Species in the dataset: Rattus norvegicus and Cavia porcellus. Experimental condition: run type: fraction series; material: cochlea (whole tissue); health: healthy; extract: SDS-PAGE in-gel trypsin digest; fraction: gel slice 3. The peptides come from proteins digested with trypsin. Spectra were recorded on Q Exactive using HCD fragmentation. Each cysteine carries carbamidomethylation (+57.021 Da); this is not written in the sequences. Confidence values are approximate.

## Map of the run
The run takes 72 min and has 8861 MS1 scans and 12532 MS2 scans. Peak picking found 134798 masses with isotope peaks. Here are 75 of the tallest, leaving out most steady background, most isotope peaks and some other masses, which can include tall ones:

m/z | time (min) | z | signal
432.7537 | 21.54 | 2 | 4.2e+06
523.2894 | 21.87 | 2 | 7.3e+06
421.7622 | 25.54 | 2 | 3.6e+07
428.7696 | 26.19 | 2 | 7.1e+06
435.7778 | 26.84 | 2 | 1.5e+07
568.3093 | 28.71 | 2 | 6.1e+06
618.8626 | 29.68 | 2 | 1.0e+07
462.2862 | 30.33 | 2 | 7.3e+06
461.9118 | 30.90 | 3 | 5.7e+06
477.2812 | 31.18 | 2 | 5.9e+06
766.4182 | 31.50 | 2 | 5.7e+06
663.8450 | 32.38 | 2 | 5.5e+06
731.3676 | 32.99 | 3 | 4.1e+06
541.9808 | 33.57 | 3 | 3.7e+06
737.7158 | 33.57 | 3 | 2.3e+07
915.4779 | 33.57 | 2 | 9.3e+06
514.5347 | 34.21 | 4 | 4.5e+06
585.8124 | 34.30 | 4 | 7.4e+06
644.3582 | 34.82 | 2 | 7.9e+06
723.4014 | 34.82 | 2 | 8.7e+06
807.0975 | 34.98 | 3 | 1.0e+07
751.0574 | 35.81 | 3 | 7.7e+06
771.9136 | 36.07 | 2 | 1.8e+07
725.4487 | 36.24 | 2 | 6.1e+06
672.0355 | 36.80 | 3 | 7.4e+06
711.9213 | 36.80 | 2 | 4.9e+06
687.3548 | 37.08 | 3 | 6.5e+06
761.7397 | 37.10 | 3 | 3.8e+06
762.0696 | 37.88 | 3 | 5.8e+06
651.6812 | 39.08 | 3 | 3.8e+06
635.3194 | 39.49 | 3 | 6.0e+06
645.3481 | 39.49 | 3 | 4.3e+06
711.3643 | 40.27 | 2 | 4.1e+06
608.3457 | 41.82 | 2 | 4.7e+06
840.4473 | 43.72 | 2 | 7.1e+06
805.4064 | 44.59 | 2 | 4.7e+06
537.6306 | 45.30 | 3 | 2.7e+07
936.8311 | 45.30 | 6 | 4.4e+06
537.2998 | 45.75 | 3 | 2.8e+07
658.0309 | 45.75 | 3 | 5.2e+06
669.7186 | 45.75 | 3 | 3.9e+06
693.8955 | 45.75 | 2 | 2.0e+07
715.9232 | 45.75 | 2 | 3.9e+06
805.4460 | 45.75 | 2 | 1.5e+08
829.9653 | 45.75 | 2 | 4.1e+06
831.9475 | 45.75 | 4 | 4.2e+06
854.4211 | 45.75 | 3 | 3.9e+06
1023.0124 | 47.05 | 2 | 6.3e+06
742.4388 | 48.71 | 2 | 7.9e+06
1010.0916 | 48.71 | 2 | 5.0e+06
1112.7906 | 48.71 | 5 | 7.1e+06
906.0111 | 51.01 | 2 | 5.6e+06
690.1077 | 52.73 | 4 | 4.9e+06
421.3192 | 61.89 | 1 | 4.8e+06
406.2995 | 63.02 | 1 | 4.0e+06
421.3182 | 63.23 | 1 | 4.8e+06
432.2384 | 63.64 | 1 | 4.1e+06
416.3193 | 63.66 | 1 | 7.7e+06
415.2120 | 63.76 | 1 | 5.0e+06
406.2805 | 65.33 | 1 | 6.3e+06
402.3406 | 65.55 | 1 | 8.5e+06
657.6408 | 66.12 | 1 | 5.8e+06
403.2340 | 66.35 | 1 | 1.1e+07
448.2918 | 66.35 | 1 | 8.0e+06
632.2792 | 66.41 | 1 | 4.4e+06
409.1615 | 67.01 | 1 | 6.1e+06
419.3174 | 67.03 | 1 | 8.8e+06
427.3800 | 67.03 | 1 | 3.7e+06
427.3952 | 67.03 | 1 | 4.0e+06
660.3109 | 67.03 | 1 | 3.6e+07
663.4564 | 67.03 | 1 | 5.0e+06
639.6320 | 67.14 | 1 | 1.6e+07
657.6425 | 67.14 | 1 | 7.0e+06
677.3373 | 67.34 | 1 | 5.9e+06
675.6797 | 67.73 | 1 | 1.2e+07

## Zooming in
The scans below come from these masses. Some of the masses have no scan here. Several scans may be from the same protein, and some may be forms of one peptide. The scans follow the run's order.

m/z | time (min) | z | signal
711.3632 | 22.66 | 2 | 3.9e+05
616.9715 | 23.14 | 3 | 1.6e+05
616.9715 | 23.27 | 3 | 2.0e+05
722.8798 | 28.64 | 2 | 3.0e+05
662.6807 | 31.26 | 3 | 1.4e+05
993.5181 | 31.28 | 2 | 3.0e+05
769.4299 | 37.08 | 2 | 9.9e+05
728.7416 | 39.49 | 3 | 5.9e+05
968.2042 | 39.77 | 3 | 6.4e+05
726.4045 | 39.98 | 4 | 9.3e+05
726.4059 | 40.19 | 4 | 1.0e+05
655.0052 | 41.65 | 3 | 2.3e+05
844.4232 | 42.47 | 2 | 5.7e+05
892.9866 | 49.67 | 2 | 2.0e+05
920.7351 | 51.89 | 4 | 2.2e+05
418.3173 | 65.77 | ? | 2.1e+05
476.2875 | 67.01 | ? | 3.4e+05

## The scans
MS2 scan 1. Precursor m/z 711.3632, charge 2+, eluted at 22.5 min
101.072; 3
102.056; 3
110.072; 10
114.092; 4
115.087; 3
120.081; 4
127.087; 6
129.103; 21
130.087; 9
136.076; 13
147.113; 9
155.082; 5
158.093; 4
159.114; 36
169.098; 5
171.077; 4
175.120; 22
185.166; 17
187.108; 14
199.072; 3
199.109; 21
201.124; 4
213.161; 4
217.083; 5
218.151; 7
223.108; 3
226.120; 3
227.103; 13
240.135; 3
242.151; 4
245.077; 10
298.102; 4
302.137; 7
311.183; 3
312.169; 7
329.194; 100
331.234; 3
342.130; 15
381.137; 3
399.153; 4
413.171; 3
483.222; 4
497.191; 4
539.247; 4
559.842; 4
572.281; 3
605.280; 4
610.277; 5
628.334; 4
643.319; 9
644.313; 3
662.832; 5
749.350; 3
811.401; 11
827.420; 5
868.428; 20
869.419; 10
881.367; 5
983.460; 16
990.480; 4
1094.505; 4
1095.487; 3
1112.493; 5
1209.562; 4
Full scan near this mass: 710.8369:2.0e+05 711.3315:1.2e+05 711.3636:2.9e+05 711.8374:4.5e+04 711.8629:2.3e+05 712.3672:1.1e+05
Peak annotations: y1 at 175.120, y3 at 329.194, y5 at 572.281, y6 at 643.319, y8 at 811.401, y9 at 868.428, y10 at 983.460, y11 at 1112.493, y12 at 1209.562, y12²⁺ at 605.280, b2 at 213.161, y1-NH3 at 158.093, y3-H2O at 311.183, y3-NH3 at 312.169, y10-H2O²⁺ at 483.222, y11-H2O at 1094.505, y11-NH3 at 1095.487, a2 at 185.166, int GP-CO at 127.087, int GP at 155.082, int PA at 169.098, int PE-CO at 199.109, int ED-CO at 217.083, int GPA at 226.120, int PE at 227.103, int PAA at 240.135, int ED at 245.077, int PED at 342.130, int PEDG at 399.153, Q immonium at 101.072, E immonium at 102.056
Ranking: {"VIPEDGPAAQDPGR": 0.99}
From: 2-oxoglutarate dehydrogenase complex component E1 (OGDH, H0V0P6)

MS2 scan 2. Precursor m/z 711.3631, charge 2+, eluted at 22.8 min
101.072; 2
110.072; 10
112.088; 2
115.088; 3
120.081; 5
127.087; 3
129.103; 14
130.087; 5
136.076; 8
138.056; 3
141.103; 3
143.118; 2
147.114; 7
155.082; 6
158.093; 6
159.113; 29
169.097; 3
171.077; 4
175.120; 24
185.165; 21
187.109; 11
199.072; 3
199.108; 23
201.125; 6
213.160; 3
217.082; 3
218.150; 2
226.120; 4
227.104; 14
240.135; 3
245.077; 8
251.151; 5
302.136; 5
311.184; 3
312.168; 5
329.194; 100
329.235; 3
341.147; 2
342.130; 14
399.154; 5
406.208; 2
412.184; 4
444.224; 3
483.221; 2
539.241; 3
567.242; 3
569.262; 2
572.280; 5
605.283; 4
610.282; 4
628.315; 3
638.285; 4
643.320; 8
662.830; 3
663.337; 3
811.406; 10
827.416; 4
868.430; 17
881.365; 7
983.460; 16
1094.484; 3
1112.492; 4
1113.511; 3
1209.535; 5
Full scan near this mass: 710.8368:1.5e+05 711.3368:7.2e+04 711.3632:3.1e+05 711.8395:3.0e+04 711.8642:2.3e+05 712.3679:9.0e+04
Same precursor as scan 1 and at about the same time. Recurring here: scan 1's y3, y5, y6, y8, y9, y10, y11 and y12²⁺.
Peak annotations: y1 at 175.120, y3 at 329.194, y4 at 444.224, y5 at 572.280, y6 at 643.320, y8 at 811.406, y8²⁺ at 406.208, y9 at 868.430, y10 at 983.460, y11 at 1112.492, y12 at 1209.535, y12²⁺ at 605.283, b2 at 213.160, y1-NH3 at 158.093, y3-H2O at 311.184, y3-NH3 at 312.168, y10-H2O²⁺ at 483.221, y11-H2O at 1094.484, a2 at 185.165, int GP-CO at 127.087, int PA-CO at 141.103, int GP at 155.082, int PA at 169.097, int PE-CO at 199.108, int ED-CO at 217.082, int GPA at 226.120, int PE at 227.104, int PAA at 240.135, int ED at 245.077, int QDP at 341.147, int PED at 342.130, int PEDG at 399.154, int AQDP at 412.184, int PEDGPA at 567.242, Q immonium at 101.072, R-NH3 immonium at 112.088
Ranking: {"VIPEDGPAAQDPGR": 0.99}
From: 2-oxoglutarate dehydrogenase complex component E1 (OGDH, H0V0P6)

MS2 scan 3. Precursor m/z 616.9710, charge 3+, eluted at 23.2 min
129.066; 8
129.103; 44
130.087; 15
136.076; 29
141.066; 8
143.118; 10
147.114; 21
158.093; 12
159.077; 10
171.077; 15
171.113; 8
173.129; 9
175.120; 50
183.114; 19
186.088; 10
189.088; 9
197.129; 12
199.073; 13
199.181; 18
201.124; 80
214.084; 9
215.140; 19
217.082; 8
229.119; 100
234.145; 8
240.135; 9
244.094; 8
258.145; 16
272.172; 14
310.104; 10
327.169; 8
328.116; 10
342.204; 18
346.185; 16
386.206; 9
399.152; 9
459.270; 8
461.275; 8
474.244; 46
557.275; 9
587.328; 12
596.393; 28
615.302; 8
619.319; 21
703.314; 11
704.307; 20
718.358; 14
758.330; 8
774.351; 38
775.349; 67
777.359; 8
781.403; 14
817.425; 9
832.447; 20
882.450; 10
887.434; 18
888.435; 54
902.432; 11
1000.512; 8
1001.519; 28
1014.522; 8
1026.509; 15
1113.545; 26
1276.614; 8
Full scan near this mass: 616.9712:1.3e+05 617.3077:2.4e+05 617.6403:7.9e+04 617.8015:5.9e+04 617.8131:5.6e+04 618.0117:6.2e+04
Peak annotations: y1 at 175.120, y3 at 346.185, y4 at 459.270, y5 at 587.328, y7 at 781.403, y8 at 882.450, y10 at 1026.509, y11 at 1113.545, y11²⁺ at 557.275, y12 at 1276.614, b2 at 229.119, y1-NH3 at 158.093, a2 at 201.124, int GSI-H2O at 240.135, int GSI at 258.145, Y immonium at 136.076
Ranking: {"EVSGSIYSGSTGHQIGNR": 0.99}
From: Protein FAM234A (FAM234A, H0VJ74)

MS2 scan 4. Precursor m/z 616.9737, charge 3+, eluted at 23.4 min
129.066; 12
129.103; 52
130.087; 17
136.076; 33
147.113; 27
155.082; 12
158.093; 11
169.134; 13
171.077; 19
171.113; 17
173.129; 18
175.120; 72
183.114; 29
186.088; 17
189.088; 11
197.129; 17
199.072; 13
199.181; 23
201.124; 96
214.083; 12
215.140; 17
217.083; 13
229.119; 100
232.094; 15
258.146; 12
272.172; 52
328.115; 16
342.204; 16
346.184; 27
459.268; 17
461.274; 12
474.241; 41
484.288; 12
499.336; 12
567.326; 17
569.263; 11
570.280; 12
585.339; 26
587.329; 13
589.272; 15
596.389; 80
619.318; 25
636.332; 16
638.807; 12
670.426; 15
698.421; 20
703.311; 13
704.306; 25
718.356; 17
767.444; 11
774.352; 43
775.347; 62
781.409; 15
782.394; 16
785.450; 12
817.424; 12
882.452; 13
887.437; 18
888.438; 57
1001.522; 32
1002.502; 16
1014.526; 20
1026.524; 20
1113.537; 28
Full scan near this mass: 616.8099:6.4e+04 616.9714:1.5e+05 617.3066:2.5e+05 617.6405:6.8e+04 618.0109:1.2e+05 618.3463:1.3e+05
The same precursor as scan 3 and at about the same time. Shared peaks include scan 3's b2, y1, y3, y4, y5, y7, y8 and y11.
Peak annotations: y1 at 175.120, y3 at 346.184, y4 at 459.268, y5 at 587.329, y7 at 781.409, y8 at 882.452, y11 at 1113.537, y12²⁺ at 638.807, b2 at 229.119, y1-NH3 at 158.093, a2 at 201.124, int SGS-H2O at 214.083, int SGS at 232.094, int GSI at 258.146, Y immonium at 136.076
Ranking: {"EVSGSIYSGSTGHQIGNR": 0.99}
From: Protein FAM234A (FAM234A, H0VJ74)

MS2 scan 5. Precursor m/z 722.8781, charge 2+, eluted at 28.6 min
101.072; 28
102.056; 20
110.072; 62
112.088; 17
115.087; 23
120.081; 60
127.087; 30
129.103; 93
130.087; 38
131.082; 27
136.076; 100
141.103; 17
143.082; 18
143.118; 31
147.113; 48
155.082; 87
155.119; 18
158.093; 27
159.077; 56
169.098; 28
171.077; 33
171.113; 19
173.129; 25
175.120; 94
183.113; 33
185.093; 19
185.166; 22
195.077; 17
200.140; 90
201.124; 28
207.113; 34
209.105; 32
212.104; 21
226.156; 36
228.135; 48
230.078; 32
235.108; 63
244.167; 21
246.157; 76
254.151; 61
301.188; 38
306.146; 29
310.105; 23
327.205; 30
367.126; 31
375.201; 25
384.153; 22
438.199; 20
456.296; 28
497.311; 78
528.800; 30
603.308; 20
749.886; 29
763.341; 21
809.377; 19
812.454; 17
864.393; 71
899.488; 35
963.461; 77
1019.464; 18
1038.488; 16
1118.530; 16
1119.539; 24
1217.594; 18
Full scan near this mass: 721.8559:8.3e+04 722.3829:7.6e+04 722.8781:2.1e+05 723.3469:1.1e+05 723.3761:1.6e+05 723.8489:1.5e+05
Peak annotations: y1 at 147.113, y2 at 244.167, y3 at 301.188, y5 at 497.311, y8 at 812.454, y9 at 899.488, b2 at 159.077, y1-H2O at 129.103, y1-NH3 at 130.087, y2-H2O at 226.156, b3-H2O at 212.104, a2 at 131.082, E immonium at 102.056
Ranking: {"SAADSISESVPVGPK as its M+1 isotope": 0.90}

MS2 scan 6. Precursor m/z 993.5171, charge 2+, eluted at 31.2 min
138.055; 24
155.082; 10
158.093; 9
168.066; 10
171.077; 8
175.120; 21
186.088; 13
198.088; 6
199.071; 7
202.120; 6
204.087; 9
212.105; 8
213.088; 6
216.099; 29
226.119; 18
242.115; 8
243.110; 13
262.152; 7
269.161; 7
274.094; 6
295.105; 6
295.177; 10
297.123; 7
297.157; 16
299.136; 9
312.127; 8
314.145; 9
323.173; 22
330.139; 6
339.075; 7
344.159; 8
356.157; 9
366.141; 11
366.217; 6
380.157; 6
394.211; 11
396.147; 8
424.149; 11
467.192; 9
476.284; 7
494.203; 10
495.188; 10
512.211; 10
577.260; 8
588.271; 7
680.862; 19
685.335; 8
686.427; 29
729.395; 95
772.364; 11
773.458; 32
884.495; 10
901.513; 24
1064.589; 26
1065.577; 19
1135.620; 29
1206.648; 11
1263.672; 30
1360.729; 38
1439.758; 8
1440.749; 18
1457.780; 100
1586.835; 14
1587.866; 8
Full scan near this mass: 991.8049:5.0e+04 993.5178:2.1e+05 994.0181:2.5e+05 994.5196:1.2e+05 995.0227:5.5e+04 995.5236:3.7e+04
Peak annotations: y1 at 175.120, y2 at 262.152, y4 at 476.284, y6 at 686.427, y7 at 773.458, y8 at 901.513, y9 at 1064.589, y10 at 1135.620, y11 at 1206.648, y12 at 1263.672, y13 at 1360.729, y13²⁺ at 680.862, y14 at 1457.780, y14²⁺ at 729.395, b2 at 216.099, b3 at 330.139, y1-NH3 at 158.093, y8-NH3 at 884.495, y14-H2O at 1439.758, y14-NH3 at 1440.749, b2-H2O at 198.088, b2-NH3 at 199.071, b3-H2O at 312.127, b6-NH3 at 512.211, int PG at 155.082, int NA at 186.088, int GAP at 226.119, int NAG at 243.110, int AGAP at 297.157, int NAGA at 314.145, int GAPP at 323.173, int TNAG at 344.159, int PPGAA at 394.211
Ranking: {"NTNAGAPPGAAYQSPLTLSR": 0.99}
From: 2-oxoglutarate dehydrogenase complex component E1 (OGDH, H0V0P6)

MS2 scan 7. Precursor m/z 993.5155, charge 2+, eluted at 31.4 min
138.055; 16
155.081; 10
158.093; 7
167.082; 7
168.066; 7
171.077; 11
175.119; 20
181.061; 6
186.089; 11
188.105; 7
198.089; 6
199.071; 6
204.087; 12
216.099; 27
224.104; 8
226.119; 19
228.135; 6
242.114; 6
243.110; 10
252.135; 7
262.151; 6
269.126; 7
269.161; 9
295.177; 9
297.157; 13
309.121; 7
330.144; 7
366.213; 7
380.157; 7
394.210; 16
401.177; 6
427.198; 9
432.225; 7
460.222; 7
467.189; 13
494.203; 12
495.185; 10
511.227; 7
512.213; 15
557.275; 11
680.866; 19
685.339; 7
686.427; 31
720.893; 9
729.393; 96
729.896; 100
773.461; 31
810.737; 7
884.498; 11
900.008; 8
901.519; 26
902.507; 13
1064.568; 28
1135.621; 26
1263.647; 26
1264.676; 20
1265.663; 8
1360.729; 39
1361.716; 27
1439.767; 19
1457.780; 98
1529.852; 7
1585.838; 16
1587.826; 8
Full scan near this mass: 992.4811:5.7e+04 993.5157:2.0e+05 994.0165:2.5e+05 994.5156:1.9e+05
Same precursor as scan 6 and at about the same time. Shared peaks include scan 6's y8, y9, y10, y12, y13, y13²⁺, y14 and y14²⁺.
Peak annotations: y1 at 175.119, y2 at 262.151, y6 at 686.427, y7 at 773.461, y8 at 901.519, y9 at 1064.568, y10 at 1135.621, y12 at 1263.647, y13 at 1360.729, y13²⁺ at 680.866, y14 at 1457.780, y14²⁺ at 729.393, y16 at 1585.838, b2 at 216.099, b3 at 330.144, b4 at 401.177, y1-NH3 at 158.093, y8-NH3 at 884.498, y14-H2O at 1439.767, b2-H2O at 198.089, b2-NH3 at 199.071, b6-H2O at 511.227, b6-NH3 at 512.213, a2 at 188.105, int PG at 155.081, int NA at 186.089, int GAP at 226.119, int NAG at 243.110, int PPG at 252.135, int AGAP at 297.157, int PPGAA at 394.210, int PGAAY at 460.222, int PPGAAY at 557.275, y14²⁺ iso1 at 729.896
Ranking: {"NTNAGAPPGAAYQSPLTLSR": 0.99}
From: 2-oxoglutarate dehydrogenase complex component E1 (OGDH, H0V0P6)

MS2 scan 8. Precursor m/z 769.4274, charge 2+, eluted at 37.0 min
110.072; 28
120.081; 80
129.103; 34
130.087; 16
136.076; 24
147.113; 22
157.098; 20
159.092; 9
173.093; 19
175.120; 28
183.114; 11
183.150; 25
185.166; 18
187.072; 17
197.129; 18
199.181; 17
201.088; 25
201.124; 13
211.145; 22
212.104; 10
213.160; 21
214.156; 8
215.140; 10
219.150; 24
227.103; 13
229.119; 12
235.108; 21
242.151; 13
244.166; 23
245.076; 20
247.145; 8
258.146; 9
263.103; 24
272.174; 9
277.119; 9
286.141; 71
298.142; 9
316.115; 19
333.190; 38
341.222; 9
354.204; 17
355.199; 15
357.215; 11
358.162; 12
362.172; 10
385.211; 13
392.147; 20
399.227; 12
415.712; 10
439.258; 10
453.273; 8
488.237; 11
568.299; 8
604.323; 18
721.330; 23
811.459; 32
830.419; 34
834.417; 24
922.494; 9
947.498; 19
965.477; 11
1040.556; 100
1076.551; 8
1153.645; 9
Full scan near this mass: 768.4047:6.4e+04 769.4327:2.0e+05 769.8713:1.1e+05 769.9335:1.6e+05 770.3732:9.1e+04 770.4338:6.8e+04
Peak annotations: y1 at 175.120, y2 at 272.174, y5 at 604.323, y7 at 830.419, y7²⁺ at 415.712, y9 at 1040.556, y10 at 1153.645, b2 at 157.098, b3 at 286.141, b4 at 385.211, a2 at 129.103, a3 at 258.146, a4 at 357.215, int PEA at 298.142, int GEVL at 399.227, int EVLP at 439.258, F immonium at 120.081
Ranking: {"VGEVLPLPEANFPR": 0.99}
From: Histidine-rich glycoprotein (HRG, H0W2U2)

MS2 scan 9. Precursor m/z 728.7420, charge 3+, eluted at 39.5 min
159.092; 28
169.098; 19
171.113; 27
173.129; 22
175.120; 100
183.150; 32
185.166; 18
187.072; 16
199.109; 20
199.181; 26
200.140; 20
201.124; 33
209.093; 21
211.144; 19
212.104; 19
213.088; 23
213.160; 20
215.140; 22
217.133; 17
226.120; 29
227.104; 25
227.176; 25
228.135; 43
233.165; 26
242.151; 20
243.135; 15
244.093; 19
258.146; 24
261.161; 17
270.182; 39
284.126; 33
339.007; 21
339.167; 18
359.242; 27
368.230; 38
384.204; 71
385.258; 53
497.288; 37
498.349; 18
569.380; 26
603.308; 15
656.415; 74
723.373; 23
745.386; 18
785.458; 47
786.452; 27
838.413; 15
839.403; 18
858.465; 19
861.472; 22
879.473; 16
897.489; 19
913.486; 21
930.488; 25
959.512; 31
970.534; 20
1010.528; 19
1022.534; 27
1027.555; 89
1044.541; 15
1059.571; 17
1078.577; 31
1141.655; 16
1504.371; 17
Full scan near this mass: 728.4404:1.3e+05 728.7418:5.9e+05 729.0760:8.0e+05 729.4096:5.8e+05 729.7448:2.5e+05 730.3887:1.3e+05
Peak annotations: y1 at 175.120, y3 at 385.258, y4 at 498.349, y5 at 569.380, y6 at 656.415, y7 at 785.458, y9 at 970.534, y10 at 1027.555, b3 at 384.204, b4 at 497.288, b8 at 897.489, b9 at 1044.541, y3-NH3 at 368.230, y10-NH3 at 1010.528, b8-H2O at 879.473, int IGG at 228.135
Ranking: {"VFHLPTTTFIGGQESALPLR": 0.99}
From: 2-oxoglutarate dehydrogenase complex component E1 (OGDH, H0V0P6)

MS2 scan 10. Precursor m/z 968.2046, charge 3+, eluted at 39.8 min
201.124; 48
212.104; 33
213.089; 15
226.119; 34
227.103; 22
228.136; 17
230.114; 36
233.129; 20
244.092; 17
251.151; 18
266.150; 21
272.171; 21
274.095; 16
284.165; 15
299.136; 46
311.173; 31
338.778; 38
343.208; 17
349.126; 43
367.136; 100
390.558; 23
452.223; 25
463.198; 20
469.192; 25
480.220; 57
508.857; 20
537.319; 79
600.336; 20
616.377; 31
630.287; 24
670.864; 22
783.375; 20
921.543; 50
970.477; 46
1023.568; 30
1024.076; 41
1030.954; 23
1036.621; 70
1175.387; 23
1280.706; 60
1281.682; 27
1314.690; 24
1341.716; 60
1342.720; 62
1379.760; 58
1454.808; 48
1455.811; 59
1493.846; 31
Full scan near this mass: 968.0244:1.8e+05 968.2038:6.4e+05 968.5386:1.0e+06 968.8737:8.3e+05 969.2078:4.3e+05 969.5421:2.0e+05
Peak annotations: y5 at 616.377, y9 at 1036.621, y11 at 1280.706, y12 at 1379.760, y18²⁺ at 1023.568, b2 at 230.114, b2-H2O at 212.104, b2-NH3 at 213.089, b3-H2O at 299.136, int PNV at 311.173, y18²⁺ iso1 at 1024.076
Ranking: {"TQSLVEAQPNVDKLVEDHLAVQSLIR": 0.60}
From: 2-oxoglutarate dehydrogenase complex component E1 (OGDH, H0V0P6), if the peptide is right
Likely interfering peptide: DNHLLGTFDLTGIPPAPR, charge 2, m/z 967.52; its peaks: y2 at 272.171, y3 at 343.208, b3 at 367.136, b4 at 480.220, y13 at 1341.716

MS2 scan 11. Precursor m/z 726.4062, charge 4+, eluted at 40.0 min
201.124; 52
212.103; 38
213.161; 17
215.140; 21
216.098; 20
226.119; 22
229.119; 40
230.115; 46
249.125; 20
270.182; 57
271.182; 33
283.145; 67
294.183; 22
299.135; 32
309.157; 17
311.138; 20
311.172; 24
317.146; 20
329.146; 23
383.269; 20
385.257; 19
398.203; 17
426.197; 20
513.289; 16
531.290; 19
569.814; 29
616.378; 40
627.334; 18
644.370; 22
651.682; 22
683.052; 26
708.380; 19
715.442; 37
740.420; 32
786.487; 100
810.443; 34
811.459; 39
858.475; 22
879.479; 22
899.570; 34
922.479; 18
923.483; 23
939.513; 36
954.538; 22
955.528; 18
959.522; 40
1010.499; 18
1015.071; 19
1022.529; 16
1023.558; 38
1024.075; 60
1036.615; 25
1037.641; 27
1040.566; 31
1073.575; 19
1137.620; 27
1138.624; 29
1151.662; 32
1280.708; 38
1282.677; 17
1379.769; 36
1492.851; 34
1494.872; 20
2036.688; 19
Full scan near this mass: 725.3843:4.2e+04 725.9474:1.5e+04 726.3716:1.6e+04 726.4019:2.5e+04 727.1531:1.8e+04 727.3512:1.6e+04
Peak annotations: y5 at 616.378, y6 at 715.442, y7 at 786.487, y8 at 899.570, y9 at 1036.615, y10 at 1151.662, y11 at 1280.708, y12 at 1379.769, y13 at 1492.851, y18²⁺ at 1023.558, b2 at 230.115, b3 at 317.146, y2-NH3 at 271.182, y18-NH3²⁺ at 1015.071, b2-H2O at 212.103, b3-H2O at 299.135, int EAQ-H2O at 311.138, int PNV at 311.172, int EAQ at 329.146, int EAQP at 426.197
Ranking: {"TQSLVEAQPNVDKLVEDHLAVQSLIR": 0.90}
From: 2-oxoglutarate dehydrogenase complex component E1 (OGDH, H0V0P6)

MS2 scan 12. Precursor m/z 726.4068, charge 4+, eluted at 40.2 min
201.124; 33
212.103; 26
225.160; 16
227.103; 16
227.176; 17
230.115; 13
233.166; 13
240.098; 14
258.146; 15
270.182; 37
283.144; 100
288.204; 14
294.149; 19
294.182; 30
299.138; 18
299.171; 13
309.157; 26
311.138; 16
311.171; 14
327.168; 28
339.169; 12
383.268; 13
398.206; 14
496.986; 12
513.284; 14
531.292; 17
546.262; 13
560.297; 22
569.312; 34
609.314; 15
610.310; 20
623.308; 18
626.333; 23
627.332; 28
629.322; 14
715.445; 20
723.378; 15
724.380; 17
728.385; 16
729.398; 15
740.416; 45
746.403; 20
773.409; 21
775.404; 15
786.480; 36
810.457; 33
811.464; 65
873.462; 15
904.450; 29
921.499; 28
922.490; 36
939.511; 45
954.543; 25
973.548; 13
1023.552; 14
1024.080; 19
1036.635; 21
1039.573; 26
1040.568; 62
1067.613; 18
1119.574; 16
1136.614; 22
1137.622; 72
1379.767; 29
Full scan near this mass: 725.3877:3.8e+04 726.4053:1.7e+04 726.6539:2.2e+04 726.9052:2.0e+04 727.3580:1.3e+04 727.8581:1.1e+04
The same precursor as scan 11 and at about the same time. The peaks in common include that scan's b2, y6, y7, y9, y12 and y18²⁺.
Peak annotations: y2 at 288.204, y6 at 715.445, y7 at 786.480, y9 at 1036.635, y12 at 1379.767, y18²⁺ at 1023.552, b2 at 230.115, b2-H2O at 212.103, b3-H2O at 299.138
Ranking: {"TQSLVEAQPNVDKLVEDHLAVQSLIR": 0.90}
From: 2-oxoglutarate dehydrogenase complex component E1 (OGDH, H0V0P6)

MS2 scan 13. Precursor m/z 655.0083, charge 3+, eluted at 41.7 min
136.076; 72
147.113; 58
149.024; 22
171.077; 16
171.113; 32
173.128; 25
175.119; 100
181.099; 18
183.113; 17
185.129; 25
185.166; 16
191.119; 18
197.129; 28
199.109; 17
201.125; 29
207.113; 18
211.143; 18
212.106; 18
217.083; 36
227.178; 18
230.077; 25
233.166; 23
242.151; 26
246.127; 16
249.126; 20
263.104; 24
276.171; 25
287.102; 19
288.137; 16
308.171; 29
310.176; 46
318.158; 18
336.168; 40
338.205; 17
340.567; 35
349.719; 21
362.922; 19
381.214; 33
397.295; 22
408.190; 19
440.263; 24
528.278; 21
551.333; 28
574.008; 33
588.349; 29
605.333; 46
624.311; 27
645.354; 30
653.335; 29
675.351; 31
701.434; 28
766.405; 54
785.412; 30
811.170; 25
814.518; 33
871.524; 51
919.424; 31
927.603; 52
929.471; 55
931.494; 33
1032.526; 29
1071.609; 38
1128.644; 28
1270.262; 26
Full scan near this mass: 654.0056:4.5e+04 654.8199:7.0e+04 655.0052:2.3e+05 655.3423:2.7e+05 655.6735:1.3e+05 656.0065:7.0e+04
Peak annotations: y1 at 147.113, y2 at 310.176, y3 at 381.214, y4 at 528.278, y5 at 675.351, y7 at 919.424, b2 at 276.171, b5 at 605.333, b8 at 931.494, b7-H2O at 785.412, Y immonium at 136.076
Ranking: {"FKSELPTQLEDFFAYK": 0.99}
From: Histidine-rich glycoprotein (HRG, H0W2U2)

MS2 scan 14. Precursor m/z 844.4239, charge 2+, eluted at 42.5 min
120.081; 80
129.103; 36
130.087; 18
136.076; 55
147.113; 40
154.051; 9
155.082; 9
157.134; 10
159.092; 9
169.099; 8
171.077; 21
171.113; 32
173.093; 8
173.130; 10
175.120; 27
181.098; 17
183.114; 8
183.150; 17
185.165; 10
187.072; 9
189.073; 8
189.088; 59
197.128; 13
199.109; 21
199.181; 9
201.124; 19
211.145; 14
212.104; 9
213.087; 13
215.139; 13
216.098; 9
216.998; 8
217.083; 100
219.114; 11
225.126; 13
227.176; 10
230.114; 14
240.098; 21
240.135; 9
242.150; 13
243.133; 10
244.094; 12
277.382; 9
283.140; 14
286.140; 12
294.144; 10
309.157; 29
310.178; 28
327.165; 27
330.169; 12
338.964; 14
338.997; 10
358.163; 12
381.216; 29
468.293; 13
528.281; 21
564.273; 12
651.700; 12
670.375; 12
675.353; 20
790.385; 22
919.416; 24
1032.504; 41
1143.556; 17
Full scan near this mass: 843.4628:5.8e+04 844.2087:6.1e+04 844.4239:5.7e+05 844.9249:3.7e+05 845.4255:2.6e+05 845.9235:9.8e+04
Compared with scan 13, the neutral mass is about 275.17 Da lighter. Shared peaks include scan 13's y1, y2, y3, y4, y5 and y7. Shifted by that mass: scan 13's b5 to 330.169 (b3 here).
Peak annotations: y1 at 147.113, y2 at 310.178, y3 at 381.216, y4 at 528.281, y5 at 675.353, y6 at 790.385, y7 at 919.416, y8 at 1032.504, b2 at 217.083, b3 at 330.169, y1-H2O at 129.103, y1-NH3 at 130.087, y9-NH3 at 1143.556, a2 at 189.088, int PT-CO at 171.113, int PT-H2O at 181.098, int LP-CO at 183.150, int PT at 199.109, int LP at 211.145, int TQ-H2O at 212.104, int EL-CO at 215.139, int FA at 219.114, int EL-H2O at 225.126, int TQ at 230.114, int QL at 242.150, int EL at 243.133, int PTQ-H2O at 309.157, int PTQ at 327.165, int LED at 358.163, F immonium at 120.081, Y immonium at 136.076
Ranking: {"SELPTQLEDFFAYK": 0.99}
From: Histidine-rich glycoprotein (HRG, H0W2U2)

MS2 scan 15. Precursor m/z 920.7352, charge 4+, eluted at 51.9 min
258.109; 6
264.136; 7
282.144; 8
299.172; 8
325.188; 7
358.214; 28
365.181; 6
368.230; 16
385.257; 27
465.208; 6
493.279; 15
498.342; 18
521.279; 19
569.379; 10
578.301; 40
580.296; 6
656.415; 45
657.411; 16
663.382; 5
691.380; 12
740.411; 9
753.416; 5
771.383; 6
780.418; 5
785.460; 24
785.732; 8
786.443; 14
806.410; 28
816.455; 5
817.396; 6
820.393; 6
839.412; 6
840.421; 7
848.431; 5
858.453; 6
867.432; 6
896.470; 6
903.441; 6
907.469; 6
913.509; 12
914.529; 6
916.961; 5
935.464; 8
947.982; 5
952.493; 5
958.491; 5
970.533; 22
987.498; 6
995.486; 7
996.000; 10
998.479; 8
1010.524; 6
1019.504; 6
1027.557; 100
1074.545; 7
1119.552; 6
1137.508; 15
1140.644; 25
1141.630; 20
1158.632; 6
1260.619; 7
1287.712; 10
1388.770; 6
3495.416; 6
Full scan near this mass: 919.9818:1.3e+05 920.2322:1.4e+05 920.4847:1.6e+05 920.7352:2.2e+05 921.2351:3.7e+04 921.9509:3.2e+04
Against scan 9, the neutral mass is about 1495.71 Da heavier. Recurring here: scan 9's y3, y4, y5, y6, y7, y9 and y10.
Peak annotations: y3 at 385.257, y4 at 498.342, y5 at 569.379, y6 at 656.415, y7 at 785.460, y8 at 913.509, y9 at 970.533, y10 at 1027.557, y11 at 1140.644, y12 at 1287.712, y13 at 1388.770, y3-NH3 at 368.230, y10-NH3 at 1010.524, int QE at 258.109
Ranking: {"VGGFYGLDESDLDKVFHLPTTTFIGGQESALPLR": 0.90}
From: 2-oxoglutarate dehydrogenase complex component E1 (OGDH, H0V0P6)

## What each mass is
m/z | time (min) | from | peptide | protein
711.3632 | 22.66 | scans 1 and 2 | VIPEDGPAAQDPGR | OGDH
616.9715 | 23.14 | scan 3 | EVSGSIYSGSTGHQIGNR | FAM234A
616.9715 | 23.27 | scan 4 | EVSGSIYSGSTGHQIGNR | FAM234A
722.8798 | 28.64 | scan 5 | SAADSISESVPVGPK as its M+1 isotope | -
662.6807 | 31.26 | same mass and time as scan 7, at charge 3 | NTNAGAPPGAAYQSPLTLSR | OGDH
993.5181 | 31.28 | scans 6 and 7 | NTNAGAPPGAAYQSPLTLSR | OGDH
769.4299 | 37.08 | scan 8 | VGEVLPLPEANFPR | HRG
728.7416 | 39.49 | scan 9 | VFHLPTTTFIGGQESALPLR | OGDH
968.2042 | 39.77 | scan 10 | TQSLVEAQPNVDKLVEDHLAVQSLIR (uncertain) | OGDH, if the peptide is right
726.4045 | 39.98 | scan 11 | TQSLVEAQPNVDKLVEDHLAVQSLIR | OGDH
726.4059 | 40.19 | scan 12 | TQSLVEAQPNVDKLVEDHLAVQSLIR | OGDH
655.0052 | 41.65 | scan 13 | FKSELPTQLEDFFAYK | HRG
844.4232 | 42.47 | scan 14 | SELPTQLEDFFAYK | HRG
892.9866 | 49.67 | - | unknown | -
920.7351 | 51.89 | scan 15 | VGGFYGLDESDLDKVFHLPTTTFIGGQESALPLR | OGDH
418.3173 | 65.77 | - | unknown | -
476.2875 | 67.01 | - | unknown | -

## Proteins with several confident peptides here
- Scans 1, 2, 6, 7, 9, 11, 12 and 15: 5 peptides of 2-oxoglutarate dehydrogenase complex component E1 (OGDH, H0V0P6). These scans cover residues 82-101, 110-135, 186-219 and 899-912 of its 1038 residues. Scan 10 may belong here too.
- Scans 8, 13 and 14: 3 peptides of Histidine-rich glycoprotein (HRG, H0W2U2). These scans cover residues 405-418 and 449-464 of its 467 residues.